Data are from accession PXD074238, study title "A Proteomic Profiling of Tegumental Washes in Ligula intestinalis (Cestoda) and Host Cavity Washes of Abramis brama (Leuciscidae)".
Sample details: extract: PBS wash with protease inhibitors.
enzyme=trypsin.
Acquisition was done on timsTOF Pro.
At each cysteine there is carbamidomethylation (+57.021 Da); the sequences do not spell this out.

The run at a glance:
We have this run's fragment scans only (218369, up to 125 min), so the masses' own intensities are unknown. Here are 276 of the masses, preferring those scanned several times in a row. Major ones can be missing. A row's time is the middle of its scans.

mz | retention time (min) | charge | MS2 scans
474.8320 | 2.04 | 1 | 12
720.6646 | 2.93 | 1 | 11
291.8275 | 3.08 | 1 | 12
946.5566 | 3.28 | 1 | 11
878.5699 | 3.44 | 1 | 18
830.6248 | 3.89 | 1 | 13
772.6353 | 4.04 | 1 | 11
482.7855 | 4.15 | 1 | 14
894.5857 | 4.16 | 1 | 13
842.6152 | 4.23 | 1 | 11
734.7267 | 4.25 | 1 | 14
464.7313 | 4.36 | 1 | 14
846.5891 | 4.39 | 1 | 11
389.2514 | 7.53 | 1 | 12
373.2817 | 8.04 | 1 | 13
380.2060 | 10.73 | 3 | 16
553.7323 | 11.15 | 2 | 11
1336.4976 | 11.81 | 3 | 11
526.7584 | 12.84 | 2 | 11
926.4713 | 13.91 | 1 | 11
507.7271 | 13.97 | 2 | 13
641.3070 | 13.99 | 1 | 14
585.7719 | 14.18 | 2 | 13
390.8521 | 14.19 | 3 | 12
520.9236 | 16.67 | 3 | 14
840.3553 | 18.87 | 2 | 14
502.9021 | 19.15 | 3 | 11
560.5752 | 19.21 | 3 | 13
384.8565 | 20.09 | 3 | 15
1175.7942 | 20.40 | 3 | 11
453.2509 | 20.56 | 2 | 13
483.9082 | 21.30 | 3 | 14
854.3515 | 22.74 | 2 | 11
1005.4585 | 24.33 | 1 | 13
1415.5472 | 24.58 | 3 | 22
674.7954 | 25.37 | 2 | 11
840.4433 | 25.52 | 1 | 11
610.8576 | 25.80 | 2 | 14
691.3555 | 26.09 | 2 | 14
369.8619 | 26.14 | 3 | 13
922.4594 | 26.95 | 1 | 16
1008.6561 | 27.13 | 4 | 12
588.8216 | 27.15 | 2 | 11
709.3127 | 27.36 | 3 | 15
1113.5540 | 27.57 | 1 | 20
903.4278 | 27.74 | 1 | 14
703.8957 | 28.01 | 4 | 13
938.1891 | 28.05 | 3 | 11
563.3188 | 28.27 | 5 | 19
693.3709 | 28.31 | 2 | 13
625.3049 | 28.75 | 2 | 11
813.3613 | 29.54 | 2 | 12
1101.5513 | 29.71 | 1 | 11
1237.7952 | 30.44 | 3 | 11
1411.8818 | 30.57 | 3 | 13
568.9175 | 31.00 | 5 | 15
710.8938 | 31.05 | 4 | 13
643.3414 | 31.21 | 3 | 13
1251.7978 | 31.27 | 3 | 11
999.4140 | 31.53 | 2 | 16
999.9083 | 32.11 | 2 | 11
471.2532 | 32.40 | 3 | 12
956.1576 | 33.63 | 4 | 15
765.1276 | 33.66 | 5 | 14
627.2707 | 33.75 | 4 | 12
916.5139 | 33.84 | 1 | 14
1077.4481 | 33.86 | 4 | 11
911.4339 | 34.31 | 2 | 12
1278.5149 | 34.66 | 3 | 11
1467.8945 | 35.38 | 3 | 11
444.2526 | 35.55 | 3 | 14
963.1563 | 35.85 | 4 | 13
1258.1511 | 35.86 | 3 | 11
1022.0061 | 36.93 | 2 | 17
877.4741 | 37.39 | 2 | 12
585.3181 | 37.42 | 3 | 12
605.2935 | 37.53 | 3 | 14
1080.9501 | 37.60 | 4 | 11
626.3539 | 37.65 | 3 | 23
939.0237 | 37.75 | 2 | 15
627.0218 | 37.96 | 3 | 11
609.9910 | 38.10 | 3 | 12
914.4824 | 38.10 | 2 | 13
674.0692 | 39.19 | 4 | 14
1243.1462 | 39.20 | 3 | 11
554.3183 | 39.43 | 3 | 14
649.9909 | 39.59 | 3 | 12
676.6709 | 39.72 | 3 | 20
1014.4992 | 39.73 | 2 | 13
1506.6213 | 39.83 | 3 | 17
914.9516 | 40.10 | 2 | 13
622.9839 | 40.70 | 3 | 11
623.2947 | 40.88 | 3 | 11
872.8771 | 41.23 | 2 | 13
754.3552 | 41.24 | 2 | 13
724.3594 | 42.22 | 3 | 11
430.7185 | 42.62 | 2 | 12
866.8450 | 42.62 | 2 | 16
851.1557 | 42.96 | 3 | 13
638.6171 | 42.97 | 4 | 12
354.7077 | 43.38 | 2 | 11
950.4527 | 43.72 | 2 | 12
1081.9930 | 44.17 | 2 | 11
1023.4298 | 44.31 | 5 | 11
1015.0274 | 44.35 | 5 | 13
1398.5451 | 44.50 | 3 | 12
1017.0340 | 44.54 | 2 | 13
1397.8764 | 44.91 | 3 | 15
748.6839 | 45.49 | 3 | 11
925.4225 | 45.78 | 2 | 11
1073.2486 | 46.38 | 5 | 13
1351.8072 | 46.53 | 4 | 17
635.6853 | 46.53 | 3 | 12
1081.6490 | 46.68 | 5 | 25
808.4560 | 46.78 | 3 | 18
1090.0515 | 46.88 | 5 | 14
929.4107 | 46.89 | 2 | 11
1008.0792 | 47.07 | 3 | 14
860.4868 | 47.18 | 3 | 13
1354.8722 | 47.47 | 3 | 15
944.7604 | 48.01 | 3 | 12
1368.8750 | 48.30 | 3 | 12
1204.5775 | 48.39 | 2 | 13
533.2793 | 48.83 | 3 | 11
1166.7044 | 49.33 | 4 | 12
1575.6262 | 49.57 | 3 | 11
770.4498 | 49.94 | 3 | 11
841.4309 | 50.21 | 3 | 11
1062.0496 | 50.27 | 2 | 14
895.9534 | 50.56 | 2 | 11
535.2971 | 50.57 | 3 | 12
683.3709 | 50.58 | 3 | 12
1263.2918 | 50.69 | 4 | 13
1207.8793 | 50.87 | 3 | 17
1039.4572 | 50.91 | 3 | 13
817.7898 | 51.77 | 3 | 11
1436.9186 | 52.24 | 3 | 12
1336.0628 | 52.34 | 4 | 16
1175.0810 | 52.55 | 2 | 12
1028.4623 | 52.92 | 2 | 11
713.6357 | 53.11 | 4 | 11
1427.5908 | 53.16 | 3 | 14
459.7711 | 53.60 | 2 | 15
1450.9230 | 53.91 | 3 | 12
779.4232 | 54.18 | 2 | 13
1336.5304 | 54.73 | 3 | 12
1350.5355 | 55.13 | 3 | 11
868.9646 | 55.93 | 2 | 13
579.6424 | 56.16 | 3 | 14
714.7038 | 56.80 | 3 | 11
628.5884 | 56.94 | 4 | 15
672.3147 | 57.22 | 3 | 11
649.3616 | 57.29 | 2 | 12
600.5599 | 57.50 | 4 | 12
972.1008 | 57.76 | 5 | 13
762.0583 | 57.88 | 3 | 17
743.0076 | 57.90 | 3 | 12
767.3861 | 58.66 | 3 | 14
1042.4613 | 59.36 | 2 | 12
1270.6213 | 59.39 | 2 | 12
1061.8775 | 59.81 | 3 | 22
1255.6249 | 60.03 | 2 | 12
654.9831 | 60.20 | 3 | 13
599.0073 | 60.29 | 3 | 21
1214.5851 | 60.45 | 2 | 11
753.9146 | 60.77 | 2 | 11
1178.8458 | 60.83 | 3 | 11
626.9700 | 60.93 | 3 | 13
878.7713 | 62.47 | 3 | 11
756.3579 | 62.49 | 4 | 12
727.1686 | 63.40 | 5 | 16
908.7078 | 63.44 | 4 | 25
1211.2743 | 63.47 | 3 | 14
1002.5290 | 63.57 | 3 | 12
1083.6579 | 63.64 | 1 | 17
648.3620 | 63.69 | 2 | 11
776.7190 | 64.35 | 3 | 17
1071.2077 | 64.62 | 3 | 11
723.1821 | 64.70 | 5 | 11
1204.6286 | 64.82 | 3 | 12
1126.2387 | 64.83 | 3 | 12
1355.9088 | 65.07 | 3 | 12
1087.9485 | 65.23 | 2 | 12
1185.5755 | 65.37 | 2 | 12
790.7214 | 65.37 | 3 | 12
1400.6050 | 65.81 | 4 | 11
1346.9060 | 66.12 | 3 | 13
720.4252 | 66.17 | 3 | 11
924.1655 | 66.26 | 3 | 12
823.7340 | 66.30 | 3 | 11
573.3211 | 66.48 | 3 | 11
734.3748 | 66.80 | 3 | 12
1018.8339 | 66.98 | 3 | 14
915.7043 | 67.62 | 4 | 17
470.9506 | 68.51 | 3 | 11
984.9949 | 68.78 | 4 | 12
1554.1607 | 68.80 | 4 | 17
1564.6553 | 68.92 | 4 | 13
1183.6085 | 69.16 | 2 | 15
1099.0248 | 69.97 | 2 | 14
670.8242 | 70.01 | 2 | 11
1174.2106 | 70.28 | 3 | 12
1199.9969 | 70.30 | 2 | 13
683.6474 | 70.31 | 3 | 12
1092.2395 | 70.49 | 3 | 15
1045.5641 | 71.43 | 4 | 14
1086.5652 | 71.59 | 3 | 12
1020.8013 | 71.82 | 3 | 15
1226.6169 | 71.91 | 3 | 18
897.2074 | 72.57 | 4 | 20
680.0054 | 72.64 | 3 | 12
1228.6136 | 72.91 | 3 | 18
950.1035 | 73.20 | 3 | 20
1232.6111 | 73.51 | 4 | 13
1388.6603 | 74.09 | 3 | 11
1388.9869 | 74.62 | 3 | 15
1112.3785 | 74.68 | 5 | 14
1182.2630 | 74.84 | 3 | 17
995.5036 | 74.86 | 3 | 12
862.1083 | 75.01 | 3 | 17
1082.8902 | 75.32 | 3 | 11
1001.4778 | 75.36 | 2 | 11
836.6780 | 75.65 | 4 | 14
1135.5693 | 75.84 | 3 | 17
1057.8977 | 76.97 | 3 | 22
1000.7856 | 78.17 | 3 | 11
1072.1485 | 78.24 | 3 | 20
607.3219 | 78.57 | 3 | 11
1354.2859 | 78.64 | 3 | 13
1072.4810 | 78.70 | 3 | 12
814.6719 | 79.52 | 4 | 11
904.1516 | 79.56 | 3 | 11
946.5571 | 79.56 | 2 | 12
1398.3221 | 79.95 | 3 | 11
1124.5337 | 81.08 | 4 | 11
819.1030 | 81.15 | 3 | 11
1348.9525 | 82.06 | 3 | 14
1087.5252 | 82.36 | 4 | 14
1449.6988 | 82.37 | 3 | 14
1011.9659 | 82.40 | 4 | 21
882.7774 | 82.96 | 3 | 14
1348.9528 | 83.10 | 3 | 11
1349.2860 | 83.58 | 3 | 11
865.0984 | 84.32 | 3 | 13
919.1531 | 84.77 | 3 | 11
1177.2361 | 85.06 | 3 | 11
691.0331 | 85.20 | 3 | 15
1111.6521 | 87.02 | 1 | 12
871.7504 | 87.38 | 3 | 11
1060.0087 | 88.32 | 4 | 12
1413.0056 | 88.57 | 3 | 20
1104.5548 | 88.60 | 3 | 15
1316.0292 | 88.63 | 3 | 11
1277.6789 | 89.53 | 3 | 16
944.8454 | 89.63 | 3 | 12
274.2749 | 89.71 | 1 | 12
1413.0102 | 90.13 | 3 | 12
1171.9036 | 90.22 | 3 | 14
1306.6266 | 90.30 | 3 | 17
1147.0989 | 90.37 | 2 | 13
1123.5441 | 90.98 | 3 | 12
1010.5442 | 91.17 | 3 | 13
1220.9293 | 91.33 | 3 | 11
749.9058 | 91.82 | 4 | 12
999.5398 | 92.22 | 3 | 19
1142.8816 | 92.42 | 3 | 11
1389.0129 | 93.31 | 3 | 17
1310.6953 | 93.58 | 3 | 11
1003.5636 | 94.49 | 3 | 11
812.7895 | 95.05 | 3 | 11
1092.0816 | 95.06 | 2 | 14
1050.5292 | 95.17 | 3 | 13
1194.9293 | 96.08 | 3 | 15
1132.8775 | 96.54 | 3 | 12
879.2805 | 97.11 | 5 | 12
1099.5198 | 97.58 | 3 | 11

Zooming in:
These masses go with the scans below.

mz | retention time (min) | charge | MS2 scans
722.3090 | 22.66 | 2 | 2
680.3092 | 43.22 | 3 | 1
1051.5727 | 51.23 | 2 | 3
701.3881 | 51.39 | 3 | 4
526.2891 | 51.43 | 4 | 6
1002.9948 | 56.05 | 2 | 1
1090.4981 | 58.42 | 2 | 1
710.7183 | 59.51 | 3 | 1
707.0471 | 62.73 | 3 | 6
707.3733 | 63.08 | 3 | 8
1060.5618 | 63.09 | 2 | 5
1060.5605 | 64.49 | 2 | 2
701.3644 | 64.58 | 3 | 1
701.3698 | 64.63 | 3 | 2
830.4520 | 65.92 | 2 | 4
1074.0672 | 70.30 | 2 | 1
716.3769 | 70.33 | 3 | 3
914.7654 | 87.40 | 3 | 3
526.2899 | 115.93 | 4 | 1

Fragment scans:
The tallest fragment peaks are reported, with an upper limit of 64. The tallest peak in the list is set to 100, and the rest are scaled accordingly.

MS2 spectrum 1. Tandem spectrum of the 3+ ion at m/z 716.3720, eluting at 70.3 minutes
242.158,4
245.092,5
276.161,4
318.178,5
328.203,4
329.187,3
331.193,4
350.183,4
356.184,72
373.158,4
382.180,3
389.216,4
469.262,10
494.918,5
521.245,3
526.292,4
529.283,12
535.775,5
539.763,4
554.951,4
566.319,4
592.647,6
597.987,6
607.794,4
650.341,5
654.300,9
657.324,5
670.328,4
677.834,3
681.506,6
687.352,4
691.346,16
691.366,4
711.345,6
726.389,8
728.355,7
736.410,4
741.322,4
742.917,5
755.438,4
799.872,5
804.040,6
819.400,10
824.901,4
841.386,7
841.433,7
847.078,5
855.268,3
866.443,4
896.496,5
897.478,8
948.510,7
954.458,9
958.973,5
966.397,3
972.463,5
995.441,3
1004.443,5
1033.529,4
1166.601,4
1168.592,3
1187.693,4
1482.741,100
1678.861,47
Peptide call: (fo)-DVILPVPAFNVINGGSHAGNK, about even, 40%
What each peak is: y15 (1482.741), b3 (356.184), y17 (1678.861), b4 (469.262), y10 (954.458), y9 (841.386), y18+++ (597.987), y18++ (896.496), y3 (318.178), y7 (670.328), y4 (389.216), b5 (566.319)

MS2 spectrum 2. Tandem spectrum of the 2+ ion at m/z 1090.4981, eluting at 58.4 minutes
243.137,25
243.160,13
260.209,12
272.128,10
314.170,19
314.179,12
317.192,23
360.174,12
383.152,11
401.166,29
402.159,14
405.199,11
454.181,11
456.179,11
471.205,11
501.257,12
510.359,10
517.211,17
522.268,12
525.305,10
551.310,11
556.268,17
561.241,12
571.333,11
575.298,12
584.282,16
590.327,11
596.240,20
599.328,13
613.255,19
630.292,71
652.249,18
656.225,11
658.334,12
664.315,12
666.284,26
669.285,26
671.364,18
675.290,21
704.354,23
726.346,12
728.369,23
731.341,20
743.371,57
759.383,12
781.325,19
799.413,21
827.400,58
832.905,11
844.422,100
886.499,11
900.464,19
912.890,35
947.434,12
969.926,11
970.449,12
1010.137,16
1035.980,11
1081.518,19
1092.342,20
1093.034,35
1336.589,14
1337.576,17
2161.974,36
Peptide call: no confident match

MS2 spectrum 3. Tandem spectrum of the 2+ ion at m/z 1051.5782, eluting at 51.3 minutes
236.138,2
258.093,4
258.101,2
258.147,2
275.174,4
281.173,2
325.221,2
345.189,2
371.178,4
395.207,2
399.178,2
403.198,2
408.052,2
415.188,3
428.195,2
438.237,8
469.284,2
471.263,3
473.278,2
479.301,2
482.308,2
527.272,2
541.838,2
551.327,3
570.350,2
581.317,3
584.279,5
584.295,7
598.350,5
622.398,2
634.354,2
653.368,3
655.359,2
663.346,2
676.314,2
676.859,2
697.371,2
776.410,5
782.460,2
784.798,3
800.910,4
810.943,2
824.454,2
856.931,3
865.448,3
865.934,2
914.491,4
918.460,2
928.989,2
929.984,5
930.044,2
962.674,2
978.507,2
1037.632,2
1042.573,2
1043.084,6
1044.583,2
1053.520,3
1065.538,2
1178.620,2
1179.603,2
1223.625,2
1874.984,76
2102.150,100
Peptide call: VKPCIGGVILFHETLYQK, almost certain, 99%
What each peak is: p (2102.150), y16 (1874.984), y3 (438.237), p-NH3++ (1043.084), b5 (598.350), b14++ (776.410), int PC (258.093), int PCI (371.178), b16++ (914.491), y2 (275.174), y4 (551.327), b5-NH3 (581.317), y7 (918.460), b10 (1037.632), y2-NH3 (258.147), p-H2O++ (1042.573), y16-H2O++ (928.989), b3 (325.221), y9 (1178.620), int PCIG (428.195), y5-H2O (634.354), y8 (1065.538), b6 (655.359), b17++ (978.507), b15-NH3++ (824.454)

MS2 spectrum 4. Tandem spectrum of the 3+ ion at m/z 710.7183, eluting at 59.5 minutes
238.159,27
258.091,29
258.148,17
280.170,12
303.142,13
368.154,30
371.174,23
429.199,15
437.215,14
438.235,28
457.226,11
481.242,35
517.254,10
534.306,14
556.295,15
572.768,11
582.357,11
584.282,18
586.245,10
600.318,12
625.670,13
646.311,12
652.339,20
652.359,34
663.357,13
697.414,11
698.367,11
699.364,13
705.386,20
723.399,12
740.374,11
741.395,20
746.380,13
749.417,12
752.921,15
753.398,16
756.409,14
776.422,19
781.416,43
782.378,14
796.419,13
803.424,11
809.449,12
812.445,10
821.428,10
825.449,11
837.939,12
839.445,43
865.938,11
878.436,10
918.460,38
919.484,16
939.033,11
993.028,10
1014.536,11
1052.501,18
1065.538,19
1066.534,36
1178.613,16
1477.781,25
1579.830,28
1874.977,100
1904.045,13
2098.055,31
Against scan 3, this peptide measures about 27.99 Da heavier. Shared peaks include scan 3's y3, y7, y8, y9 and y16.
Peptide call: (fo)-VKPCIGGVILFHETLYQK, highly likely, 85%
What each peak is: y16 (1874.977), b8 (839.445), y6 (781.416), y7 (918.460), int HETL (481.242), y5 (652.359), int HET (368.154), b14 (1579.830), y3 (438.235), b2-H2O (238.159), int PCI (371.174), y8 (1065.538), int PCIGGV (584.282), y2-NH3 (258.148), y9 (1178.613), b16-H2O++ (919.484), y13++ (752.921), b15-H2O++ (837.939), y14++ (809.449), b7 (740.374), b8-H2O (821.428), y17-H2O++ (993.028)

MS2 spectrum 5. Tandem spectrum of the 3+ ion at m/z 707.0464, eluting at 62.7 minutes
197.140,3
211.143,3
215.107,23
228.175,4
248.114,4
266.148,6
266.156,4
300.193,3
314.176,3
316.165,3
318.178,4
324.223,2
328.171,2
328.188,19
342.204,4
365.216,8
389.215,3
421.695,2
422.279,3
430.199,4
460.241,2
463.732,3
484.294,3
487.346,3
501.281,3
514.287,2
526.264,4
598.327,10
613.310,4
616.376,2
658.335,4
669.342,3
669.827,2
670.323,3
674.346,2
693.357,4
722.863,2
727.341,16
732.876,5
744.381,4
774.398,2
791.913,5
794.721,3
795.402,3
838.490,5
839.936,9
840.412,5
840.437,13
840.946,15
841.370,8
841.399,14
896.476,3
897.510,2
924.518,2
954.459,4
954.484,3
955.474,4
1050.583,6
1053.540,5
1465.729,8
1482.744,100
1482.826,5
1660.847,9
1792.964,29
Peptide call: DVILPVPAFNVINGGSHAGNK, almost certain, 99%
What each peak is: y15 (1482.744), b2 (215.107), b3 (328.188), y8 (727.341), y17++ 2nd isotope (840.946), y9 (841.399), y17++ isotope (840.437), y17++ (839.936), y17-H2O (1660.847), y15-NH3 (1465.729), int PVPA (365.216), y11 (1053.540), y15-H2O++ (732.876), y5 (526.264), y3 (318.178), y6 (613.310), y14++ (693.357), y10 (954.484), y18++ (896.476), a3 (300.193), y4 (389.215), int LP (211.143), y7 (670.323), int PAF (316.165)

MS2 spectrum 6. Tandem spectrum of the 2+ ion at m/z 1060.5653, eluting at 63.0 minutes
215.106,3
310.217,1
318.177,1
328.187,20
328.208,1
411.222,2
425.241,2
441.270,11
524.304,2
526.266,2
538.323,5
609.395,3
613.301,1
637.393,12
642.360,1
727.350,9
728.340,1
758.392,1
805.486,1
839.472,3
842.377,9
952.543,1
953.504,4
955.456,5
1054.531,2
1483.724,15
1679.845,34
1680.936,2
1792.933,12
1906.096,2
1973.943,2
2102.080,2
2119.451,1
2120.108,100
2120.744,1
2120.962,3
Compared with scan 5, this peptide measures about 1.00 Da heavier. The peaks in common include scan 5's b2, b3, y3, y5, y6 and y8. Moved by the same mass: scan 5's y11 to 1054.531, y15 to 1483.724.
Peptide call: DVILPVPAFNVIN(deam)GGSHAGNK, almost certain, 98%
What each peak is: p (2120.108), y17 (1679.845), b3 (328.187), y15 (1483.724), b6 (637.393), y18 (1792.933), b4 (441.270), y9 (842.377), y8 (727.350), b5 (538.323), y10 (955.456), y19++ (953.504), b2 (215.106), a6 (609.395), y11 (1054.531), y5 (526.266), y3 (318.177), b8 (805.486), y6 (613.301), int PAFNVI (642.360), b9 (952.543)

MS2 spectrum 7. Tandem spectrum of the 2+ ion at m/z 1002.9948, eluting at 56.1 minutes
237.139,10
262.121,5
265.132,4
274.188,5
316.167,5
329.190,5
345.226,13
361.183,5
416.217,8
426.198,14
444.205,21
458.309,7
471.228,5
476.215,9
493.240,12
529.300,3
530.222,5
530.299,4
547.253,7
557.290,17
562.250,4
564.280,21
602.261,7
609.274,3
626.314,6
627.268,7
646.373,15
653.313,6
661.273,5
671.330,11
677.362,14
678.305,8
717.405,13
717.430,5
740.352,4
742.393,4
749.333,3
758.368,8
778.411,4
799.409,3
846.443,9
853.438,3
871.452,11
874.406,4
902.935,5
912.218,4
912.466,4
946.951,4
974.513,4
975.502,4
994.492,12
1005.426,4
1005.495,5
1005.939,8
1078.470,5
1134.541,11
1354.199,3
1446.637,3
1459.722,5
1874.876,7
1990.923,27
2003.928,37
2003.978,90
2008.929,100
Peptide call: ISGADINSICQEAGMLAVR, almost certain, 99%
What each peak is: b5 (444.205), b6 (557.290), y6 (646.373), b5-H2O (426.198), y7 (717.405), y3 (345.226), p-NH3++ (994.492), b7 (671.330), b9 (871.452), y10 (1134.541), y8 (846.443), a5 (416.217), b8 (758.368), y4 (458.309), y18-NH3 (1874.876), b7-H2O (653.313), y2 (274.188), int MLA (316.167), y17++ (902.935), b8-H2O (740.352), y9 (974.513), b9-H2O (853.438), a6 (529.300)

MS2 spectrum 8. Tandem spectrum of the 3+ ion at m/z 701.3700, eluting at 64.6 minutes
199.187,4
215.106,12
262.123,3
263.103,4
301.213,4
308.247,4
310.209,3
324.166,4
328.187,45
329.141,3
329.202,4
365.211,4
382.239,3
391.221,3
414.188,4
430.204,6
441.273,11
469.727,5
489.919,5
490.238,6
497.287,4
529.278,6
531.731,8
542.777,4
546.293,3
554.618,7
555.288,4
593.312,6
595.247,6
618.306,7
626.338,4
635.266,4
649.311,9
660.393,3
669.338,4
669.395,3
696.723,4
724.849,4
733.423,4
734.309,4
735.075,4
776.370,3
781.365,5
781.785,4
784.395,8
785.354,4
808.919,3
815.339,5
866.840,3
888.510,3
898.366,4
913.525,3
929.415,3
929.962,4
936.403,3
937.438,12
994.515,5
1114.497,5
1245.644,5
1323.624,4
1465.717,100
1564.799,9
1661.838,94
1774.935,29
Peptide call: DVILPVPAFNVINGGSHAGN(-nh3)K, less likely, 15% / DVILPVPAFNVIN(-nh3)GGSHAGNK, less likely, 15%
The fragments leave the site open.
What each peak is (first sequence): y15 (1465.717), y17 (1661.838), b3 (328.187), y18 (1774.935), b2 (215.106), y10 (937.438), b4 (441.273), y13++ (649.311), y16 (1564.799), int PAFNV (529.278), y15-NH3++ (724.849)

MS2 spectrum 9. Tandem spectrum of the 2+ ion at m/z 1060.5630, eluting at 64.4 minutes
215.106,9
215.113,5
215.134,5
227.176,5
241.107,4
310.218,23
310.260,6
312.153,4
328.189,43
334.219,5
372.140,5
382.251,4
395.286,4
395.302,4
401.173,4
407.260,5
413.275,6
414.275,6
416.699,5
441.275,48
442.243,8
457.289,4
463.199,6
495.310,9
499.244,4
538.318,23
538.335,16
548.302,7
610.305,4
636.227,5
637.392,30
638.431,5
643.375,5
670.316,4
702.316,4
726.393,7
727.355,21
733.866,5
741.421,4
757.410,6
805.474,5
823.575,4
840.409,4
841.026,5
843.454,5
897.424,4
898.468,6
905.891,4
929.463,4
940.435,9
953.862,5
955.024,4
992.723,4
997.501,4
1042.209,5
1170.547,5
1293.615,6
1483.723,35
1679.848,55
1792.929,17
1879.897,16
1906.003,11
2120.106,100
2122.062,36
The same precursor as scan 6. Shared peaks include scan 6's b4, b5, b6, b8, y8, y15, y17 and y18.
Peptide call: DVILPVPAFNVIN(deam)GGSHAGNK, more likely than not, 70% / DVILPVPAFN(deam)VINGGSHAGNK, less likely, 10%
The fragments leave the site open.
What each peak is (first sequence): p (2120.106), y17 (1679.848), b4 (441.275), b3 (328.189), y15 (1483.723), b6 (637.392), b5 (538.318), y8 (727.355), y18 (1792.929), y19 (1906.003), b2 (215.106), a4 (413.275), b8 (805.474), y15-NH3++ (733.866), int IL (227.176), y7 (670.316)

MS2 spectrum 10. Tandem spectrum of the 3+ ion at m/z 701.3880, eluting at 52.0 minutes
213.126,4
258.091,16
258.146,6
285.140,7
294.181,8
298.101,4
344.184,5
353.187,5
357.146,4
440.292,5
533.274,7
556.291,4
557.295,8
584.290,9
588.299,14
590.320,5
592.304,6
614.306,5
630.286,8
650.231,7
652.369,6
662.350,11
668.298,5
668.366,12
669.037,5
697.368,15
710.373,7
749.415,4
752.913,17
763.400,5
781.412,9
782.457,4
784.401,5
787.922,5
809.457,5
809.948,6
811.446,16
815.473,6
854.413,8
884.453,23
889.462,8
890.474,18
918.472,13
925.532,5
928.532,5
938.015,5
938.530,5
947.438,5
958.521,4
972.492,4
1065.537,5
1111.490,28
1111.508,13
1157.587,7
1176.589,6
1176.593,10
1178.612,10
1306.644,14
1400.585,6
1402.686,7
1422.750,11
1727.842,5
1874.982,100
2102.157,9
Same neutral mass as scan 3, in a different charge state. The peaks in common include scan 3's y7, y8, y9 and y16.
Peptide call: VKPCIGGVILFHETLYQK, almost certain, 99%
What each peak is: y16 (1874.982), y13++ (752.913), b8 (811.446), y7 (918.472), y17+++ (668.366), y9 (1178.612), y6 (781.412), int PCIGGV (584.290), p (2102.157), y15++ (889.462), y8++ (533.274), y2-NH3 (258.146), y5 (652.369), int ETL (344.184), y14++ (809.457), y8 (1065.537), y6-H2O (763.400)

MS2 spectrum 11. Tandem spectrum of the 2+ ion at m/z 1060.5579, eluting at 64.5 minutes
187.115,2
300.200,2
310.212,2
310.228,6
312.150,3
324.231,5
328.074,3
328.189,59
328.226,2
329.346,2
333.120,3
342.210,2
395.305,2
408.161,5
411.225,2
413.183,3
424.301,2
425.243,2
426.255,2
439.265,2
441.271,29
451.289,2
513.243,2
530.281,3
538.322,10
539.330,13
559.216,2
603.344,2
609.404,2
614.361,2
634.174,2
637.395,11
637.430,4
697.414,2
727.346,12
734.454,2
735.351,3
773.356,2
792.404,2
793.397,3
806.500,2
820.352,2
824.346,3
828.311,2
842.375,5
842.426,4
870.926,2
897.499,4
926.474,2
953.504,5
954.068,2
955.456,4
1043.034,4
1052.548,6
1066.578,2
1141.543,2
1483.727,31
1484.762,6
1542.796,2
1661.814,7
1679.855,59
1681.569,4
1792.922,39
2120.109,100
Same precursor as scan 6. Shared peaks include that scan's b6, y8, y9, y10, y15, y17, y18 and y19++.
Peptide call: DVILPVPAFNVIN(deam)GGSHAGNK, highly likely, 95%
What each peak is: p (2120.109), b3 (328.189), y17 (1679.855), y18 (1792.922), y15 (1483.727), b4 (441.271), y8 (727.346), b6 (637.395), b5 (538.322), y17-H2O (1661.814), y9 (842.375), y19++ (953.504), y10 (955.456), b7 (734.454), int LPV (310.212), b10 (1066.578)

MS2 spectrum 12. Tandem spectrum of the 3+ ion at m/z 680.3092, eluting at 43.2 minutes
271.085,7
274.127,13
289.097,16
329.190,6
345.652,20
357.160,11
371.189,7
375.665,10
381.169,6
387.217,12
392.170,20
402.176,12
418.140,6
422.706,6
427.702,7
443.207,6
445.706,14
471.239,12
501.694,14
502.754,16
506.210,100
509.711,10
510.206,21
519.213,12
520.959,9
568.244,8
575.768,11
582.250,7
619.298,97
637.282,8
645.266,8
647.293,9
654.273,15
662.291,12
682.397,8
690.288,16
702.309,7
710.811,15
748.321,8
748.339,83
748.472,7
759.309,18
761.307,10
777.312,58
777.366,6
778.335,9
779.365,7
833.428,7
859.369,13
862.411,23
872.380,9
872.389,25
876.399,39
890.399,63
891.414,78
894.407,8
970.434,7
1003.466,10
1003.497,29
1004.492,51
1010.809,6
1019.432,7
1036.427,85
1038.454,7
Peptide call: MDRDTASLICQELNCGR, almost certain, 99%
What each peak is: y4 (506.210), y5 (619.298), y8 (1036.427), y6 (748.339), b8 (890.399), b7 (777.312), y7 (876.399), b9 (1003.497), b8-H2O (872.389), a8 (862.411), y8-NH3++ (510.206), y3 (392.170), b6++ (345.652), b7-H2O (759.309), b6 (690.288), int CQ (289.097), b12++ (710.811), b8++ (445.706), y7-NH3 (859.369), a6 (662.291), y8-H2O++ (509.711), b11-H2O++ (637.282), b12-NH3++ (702.309), int CQE (418.140)

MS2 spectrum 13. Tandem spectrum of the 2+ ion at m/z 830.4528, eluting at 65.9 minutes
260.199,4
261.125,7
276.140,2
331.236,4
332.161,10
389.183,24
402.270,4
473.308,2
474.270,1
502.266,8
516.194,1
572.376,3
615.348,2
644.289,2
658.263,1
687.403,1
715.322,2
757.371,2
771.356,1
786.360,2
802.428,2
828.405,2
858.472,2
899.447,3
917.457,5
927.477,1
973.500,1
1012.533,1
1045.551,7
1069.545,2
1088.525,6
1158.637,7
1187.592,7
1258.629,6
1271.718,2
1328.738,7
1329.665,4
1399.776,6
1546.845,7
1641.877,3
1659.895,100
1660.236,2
Peptide call: no peptide assigned

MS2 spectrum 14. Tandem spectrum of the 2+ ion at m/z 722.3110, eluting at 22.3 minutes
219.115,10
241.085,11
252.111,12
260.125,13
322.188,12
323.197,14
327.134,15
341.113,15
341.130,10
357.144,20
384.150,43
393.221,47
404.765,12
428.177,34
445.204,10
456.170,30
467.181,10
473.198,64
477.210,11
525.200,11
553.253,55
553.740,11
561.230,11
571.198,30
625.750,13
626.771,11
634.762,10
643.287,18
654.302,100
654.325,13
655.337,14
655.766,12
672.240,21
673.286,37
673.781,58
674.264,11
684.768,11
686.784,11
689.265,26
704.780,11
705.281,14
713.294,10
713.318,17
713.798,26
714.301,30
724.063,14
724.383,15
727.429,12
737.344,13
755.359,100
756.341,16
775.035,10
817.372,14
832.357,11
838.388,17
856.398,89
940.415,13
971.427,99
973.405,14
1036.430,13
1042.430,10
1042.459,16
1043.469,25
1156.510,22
Peptide call: GTENADTTTCAFR, almost certain, 99%
What each peak is: y6 (755.359), y5 (654.302), y8 (971.427), y7 (856.398), b5 (473.198), y4 (553.253), y3 (393.221), b4-H2O (384.150), b5-NH3 (456.170), p-NH3++ isotope (714.301), b6-NH3 (571.198), b7 (689.265), p-NH3++ (713.798), y10 (1156.510), b7-NH3 (672.240), y11++ (643.287), p-H2O++ (713.318), y7-H2O (838.388), y9 (1042.459), y6-H2O (737.344), a3 (260.125), y2 (322.188), y8-H2O++ (477.210), a5 (445.204), y11-NH3++ (634.762)

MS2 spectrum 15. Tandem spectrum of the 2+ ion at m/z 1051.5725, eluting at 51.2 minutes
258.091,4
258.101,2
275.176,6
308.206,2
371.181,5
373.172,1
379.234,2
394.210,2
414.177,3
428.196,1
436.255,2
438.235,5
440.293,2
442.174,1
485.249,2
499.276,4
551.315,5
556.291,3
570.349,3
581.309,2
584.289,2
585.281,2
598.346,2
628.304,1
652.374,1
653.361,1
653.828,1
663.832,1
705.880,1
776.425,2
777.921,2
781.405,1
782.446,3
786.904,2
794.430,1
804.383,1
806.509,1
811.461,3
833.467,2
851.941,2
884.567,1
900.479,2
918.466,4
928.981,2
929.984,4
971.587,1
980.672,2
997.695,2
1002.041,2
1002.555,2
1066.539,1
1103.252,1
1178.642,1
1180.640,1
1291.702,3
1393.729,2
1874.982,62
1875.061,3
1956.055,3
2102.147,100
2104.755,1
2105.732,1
Same precursor as scan 3 and at about the same time. Recurring here: that scan's b5, b14++, y2, y3, y4, y7, y9 and y16.
Peptide call: VKPCIGGVILFHETLYQK, almost certain, 99%
What each peak is: p (2102.147), y16 (1874.982), y2 (275.176), y4 (551.315), y3 (438.235), y7 (918.466), b17 (1956.055), y10 (1291.702), int FHE (414.177), b8 (811.461), y17++ (1002.041), int PCIGGV (584.289), b5 (598.346), b4 (485.249), b5-NH3 (581.309), y16-H2O++ (928.981), b14++ (776.425), y6 (781.405), int PCIG (428.196), y5 (652.374), y9 (1178.642), b8-NH3 (794.430)

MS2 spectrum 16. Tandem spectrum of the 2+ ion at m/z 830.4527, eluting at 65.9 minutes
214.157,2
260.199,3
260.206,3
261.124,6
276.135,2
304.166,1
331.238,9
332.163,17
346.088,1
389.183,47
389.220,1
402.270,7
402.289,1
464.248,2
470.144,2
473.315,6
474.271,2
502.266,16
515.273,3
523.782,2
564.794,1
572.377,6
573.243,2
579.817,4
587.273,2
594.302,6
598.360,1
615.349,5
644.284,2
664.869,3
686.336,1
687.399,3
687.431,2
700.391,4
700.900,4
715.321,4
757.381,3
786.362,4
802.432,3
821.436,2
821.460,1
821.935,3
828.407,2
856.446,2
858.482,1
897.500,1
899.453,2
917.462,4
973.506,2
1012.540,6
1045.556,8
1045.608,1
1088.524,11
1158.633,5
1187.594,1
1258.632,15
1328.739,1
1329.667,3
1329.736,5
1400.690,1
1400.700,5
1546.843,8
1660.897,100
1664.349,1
Peptide call: (fo)-AFAGILKDEDVAAALK, less likely, 35%
What each peak is: b12 (1258.632), b10 (1088.524), y3 (331.238), y4 (402.270), y6 (572.377), b11++ (594.302), y5 (473.315), b14 (1400.700), y2 (260.199), y7 (687.399), b13 (1329.667), p-NH3++ (821.935), int FAG (276.135), p-H2O++ (821.436), b9 (973.506), int FAGI (389.220), b11 (1187.594)

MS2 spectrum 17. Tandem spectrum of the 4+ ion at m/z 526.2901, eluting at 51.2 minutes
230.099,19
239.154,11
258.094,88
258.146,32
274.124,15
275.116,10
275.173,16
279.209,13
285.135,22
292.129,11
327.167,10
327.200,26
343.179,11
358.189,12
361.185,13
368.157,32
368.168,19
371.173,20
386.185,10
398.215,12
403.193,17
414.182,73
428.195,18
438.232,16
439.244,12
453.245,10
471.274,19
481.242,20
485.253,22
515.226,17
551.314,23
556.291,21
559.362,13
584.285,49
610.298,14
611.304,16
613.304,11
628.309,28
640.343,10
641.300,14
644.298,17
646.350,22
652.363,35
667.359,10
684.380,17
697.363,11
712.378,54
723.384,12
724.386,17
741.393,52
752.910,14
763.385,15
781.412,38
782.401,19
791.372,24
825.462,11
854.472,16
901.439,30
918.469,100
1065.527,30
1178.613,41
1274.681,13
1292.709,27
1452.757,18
The same neutral mass as scan 15, at another charge and at about the same time. Recurring here: that scan's b4, y2, y3, y4, y5, y6 and y7.
Peptide call: VKPCIGGVILFHETLYQK, almost certain, 99%
What each peak is: y7 (918.469), b7 (712.378), int PCIGGV (584.285), y9 (1178.613), y6 (781.412), y5 (652.363), int HET (368.157), y2-NH3 (258.146), y7-NH3 (901.439), y8 (1065.527), int IGGV (327.200), y4 (551.314), y10++ (646.350), b4 (485.253), int HETL (481.242), int PCI (371.173), int PCIG (428.195), int FHET (515.226), a7 (684.380), y2 (275.173), y3 (438.232), y6-H2O (763.385), y13++ (752.910), y10-NH3 (1274.681), int LFH (398.215), int KPC (386.185)

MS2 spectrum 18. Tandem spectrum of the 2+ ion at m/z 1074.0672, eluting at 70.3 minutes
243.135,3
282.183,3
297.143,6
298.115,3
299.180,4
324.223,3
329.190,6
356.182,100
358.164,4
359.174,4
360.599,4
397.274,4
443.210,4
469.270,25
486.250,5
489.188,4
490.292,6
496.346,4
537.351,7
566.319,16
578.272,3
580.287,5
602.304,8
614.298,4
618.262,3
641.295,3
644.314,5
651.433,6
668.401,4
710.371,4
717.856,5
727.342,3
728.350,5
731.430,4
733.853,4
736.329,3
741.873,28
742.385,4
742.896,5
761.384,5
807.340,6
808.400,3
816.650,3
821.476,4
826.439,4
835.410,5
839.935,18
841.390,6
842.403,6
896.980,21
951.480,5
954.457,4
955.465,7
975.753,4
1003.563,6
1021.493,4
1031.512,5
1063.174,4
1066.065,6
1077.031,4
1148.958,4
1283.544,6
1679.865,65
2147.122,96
Peptide call: (fo)-DVILPVPAFNVINGGSHAGNK, about even, 40%
What each peak is: b3 (356.182), p (2147.122), y15++ (741.873), b4 (469.270), y17++ (839.935), b5 (566.319), y9 (841.390), y10 (954.457), y8 (727.342)

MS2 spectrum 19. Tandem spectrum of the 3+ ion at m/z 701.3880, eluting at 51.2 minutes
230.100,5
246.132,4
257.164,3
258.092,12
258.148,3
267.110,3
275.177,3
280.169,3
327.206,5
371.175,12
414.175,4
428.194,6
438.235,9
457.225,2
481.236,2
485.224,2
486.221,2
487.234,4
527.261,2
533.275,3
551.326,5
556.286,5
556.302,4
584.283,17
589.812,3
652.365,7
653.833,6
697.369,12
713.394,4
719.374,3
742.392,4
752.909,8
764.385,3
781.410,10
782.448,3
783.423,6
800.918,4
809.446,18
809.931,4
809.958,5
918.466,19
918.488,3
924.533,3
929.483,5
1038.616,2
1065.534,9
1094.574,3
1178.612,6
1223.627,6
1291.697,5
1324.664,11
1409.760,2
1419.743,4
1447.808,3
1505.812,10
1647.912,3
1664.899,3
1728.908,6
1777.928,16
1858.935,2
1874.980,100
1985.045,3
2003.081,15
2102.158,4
The same precursor as scan 10. Shared peaks include scan 10's y6, y7, y8, y8++, y9, y13++, y14++ and y16.
Peptide call: VKPCIGGVILFHETLYQK, almost certain, 99%
What each peak is: y16 (1874.980), y7 (918.466), y14++ (809.446), int PCIGGV (584.283), y15 (1777.928), y17 (2003.081), int PC (258.092), int PCI (371.175), y6 (781.410), y3 (438.235), y8 (1065.534), y13++ (752.909), y5 (652.365), int PCIG (428.194), y9 (1178.612), y16-NH3++ (929.483), y10 (1291.697), y4 (551.326), int FHE (414.175), b15-NH3 (1647.912), y2-NH3 (258.148), b15 (1664.899), y8++ (533.275), y12 (1447.808), b9 (924.533), y9++ (589.812), y6-NH3 (764.385), y17-H2O (1985.045), int HE (267.110), int LFHE (527.261), int HETL (481.236)

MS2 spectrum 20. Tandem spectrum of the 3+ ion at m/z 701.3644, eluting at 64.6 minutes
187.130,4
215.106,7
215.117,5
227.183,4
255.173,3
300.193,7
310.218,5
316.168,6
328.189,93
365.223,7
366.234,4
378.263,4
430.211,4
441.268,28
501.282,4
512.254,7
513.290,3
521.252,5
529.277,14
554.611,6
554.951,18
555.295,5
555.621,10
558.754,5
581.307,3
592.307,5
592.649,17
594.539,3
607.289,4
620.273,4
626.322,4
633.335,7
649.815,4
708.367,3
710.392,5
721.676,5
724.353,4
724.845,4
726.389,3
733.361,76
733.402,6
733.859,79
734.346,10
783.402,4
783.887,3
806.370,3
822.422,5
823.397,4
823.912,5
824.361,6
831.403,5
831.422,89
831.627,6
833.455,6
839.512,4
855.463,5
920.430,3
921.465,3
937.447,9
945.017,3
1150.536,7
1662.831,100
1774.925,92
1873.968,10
Peptide call: unassigned

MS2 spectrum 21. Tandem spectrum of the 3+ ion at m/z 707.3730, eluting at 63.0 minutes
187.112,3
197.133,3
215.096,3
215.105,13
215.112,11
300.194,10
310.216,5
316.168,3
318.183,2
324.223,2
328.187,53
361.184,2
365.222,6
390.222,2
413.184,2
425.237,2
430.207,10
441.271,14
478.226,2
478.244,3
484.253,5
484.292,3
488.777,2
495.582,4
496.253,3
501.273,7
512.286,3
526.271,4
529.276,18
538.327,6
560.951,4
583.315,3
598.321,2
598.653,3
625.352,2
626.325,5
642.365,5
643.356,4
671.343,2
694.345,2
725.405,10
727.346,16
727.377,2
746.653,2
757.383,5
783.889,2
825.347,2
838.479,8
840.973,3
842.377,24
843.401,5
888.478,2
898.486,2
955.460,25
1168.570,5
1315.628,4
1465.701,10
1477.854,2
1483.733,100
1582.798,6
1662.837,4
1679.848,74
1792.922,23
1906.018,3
The same neutral mass as scan 11, at another charge. The peaks in common include that scan's b4, b5, y8, y9, y10, y15, y17 and y18.
Peptide call: DVILPVPAFNVIN(deam)GGSHAGNK, almost certain, 99%
What each peak is: y15 (1483.733), y17 (1679.848), b3 (328.187), y10 (955.460), y9 (842.377), y18 (1792.922), int PAFNV (529.276), y8 (727.346), b4 (441.271), b2 (215.105), y15-H2O (1465.701), int PAFN (430.207), a3 (300.194), y16 (1582.798), b5 (538.327), int PVPA (365.222), int PAFNVI (642.365), y12 (1168.570), int PVPAFN (626.325), y17-NH3 (1662.837), y13 (1315.628), y5 (526.271), int PAF (316.168), y19 (1906.018), int PVPAF (512.286), y18+++ isotope (598.653), y9-NH3 (825.347), y9-NH3++ (413.184), y18+++ (598.321), y10++ (478.226)

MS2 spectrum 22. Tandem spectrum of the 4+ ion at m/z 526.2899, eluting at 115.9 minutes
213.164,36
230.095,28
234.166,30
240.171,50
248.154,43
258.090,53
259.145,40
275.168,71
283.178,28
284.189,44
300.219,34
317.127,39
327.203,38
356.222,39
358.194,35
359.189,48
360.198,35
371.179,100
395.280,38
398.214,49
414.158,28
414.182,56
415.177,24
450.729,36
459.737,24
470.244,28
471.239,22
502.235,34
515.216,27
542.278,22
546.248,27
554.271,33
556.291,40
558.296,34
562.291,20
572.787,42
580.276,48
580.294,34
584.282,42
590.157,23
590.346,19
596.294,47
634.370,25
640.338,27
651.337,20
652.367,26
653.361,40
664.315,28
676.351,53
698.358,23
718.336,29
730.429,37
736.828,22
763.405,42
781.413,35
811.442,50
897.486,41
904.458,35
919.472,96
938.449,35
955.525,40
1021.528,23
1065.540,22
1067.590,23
Same neutral mass as scan 15, at another charge, but 65 min later. Shared peaks include scan 15's y2, y5 and y6.
Peptide call: VKPCIGGVILFHETLYQK, highly likely, 90%
What each peak is: y2 (275.168), b8 (811.442), y6-H2O (763.405), y7-H2O++ (450.729), y6 (781.413), y5 (652.367), y7++ (459.737), y8 (1065.540)

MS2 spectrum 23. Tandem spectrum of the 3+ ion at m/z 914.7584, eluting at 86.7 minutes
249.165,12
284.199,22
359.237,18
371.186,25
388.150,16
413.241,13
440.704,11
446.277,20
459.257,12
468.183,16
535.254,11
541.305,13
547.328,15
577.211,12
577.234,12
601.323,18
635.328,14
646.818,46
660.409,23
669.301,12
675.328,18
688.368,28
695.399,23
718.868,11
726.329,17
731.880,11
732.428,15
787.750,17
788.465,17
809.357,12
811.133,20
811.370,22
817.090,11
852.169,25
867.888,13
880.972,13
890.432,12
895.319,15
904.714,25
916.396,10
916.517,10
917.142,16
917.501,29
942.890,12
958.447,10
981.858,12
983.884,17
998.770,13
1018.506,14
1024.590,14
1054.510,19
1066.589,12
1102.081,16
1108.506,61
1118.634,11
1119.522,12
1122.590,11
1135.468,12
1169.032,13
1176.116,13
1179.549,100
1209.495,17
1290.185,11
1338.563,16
Peptide call: SGHDAPMIALDALLGAGSDWEELMSR, highly likely, 90%
What each peak is: b12 (1179.549), b11 (1108.506), b13++ (646.818), int LLG (284.199), b21++ (1054.510), b5 (468.183), y5 (635.328), int IALD (413.241), y9-NH3 (1135.468), y12++ (669.301), b8 (809.357), b15++ (731.880), b9++ (440.704), y18-H2O++ (958.447)

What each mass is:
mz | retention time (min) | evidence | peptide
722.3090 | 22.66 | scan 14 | GTENADTTTCAFR
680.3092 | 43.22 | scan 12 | MDRDTASLICQELNCGR
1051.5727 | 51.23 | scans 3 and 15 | VKPCIGGVILFHETLYQK
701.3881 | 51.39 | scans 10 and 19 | VKPCIGGVILFHETLYQK
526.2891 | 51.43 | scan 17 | VKPCIGGVILFHETLYQK
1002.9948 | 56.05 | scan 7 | ISGADINSICQEAGMLAVR
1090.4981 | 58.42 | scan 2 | unassigned
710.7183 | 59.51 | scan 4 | (fo)-VKPCIGGVILFHETLYQK
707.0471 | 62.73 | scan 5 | DVILPVPAFNVINGGSHAGNK
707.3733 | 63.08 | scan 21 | DVILPVPAFNVIN(deam)GGSHAGNK
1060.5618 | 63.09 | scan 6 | DVILPVPAFNVIN(deam)GGSHAGNK
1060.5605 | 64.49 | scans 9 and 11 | DVILPVPAFNVIN(deam)GGSHAGNK
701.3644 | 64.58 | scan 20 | unassigned
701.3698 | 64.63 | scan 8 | DVILPVPAFNVINGGSHAGN(-nh3)K (only a guess)
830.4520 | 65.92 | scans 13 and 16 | (fo)-AFAGILKDEDVAAALK (only a guess)
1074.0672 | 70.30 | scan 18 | (fo)-DVILPVPAFNVINGGSHAGNK (only a guess)
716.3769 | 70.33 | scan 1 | (fo)-DVILPVPAFNVINGGSHAGNK (only a guess)
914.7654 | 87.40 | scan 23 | SGHDAPMIALDALLGAGSDWEELMSR
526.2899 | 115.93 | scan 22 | VKPCIGGVILFHETLYQK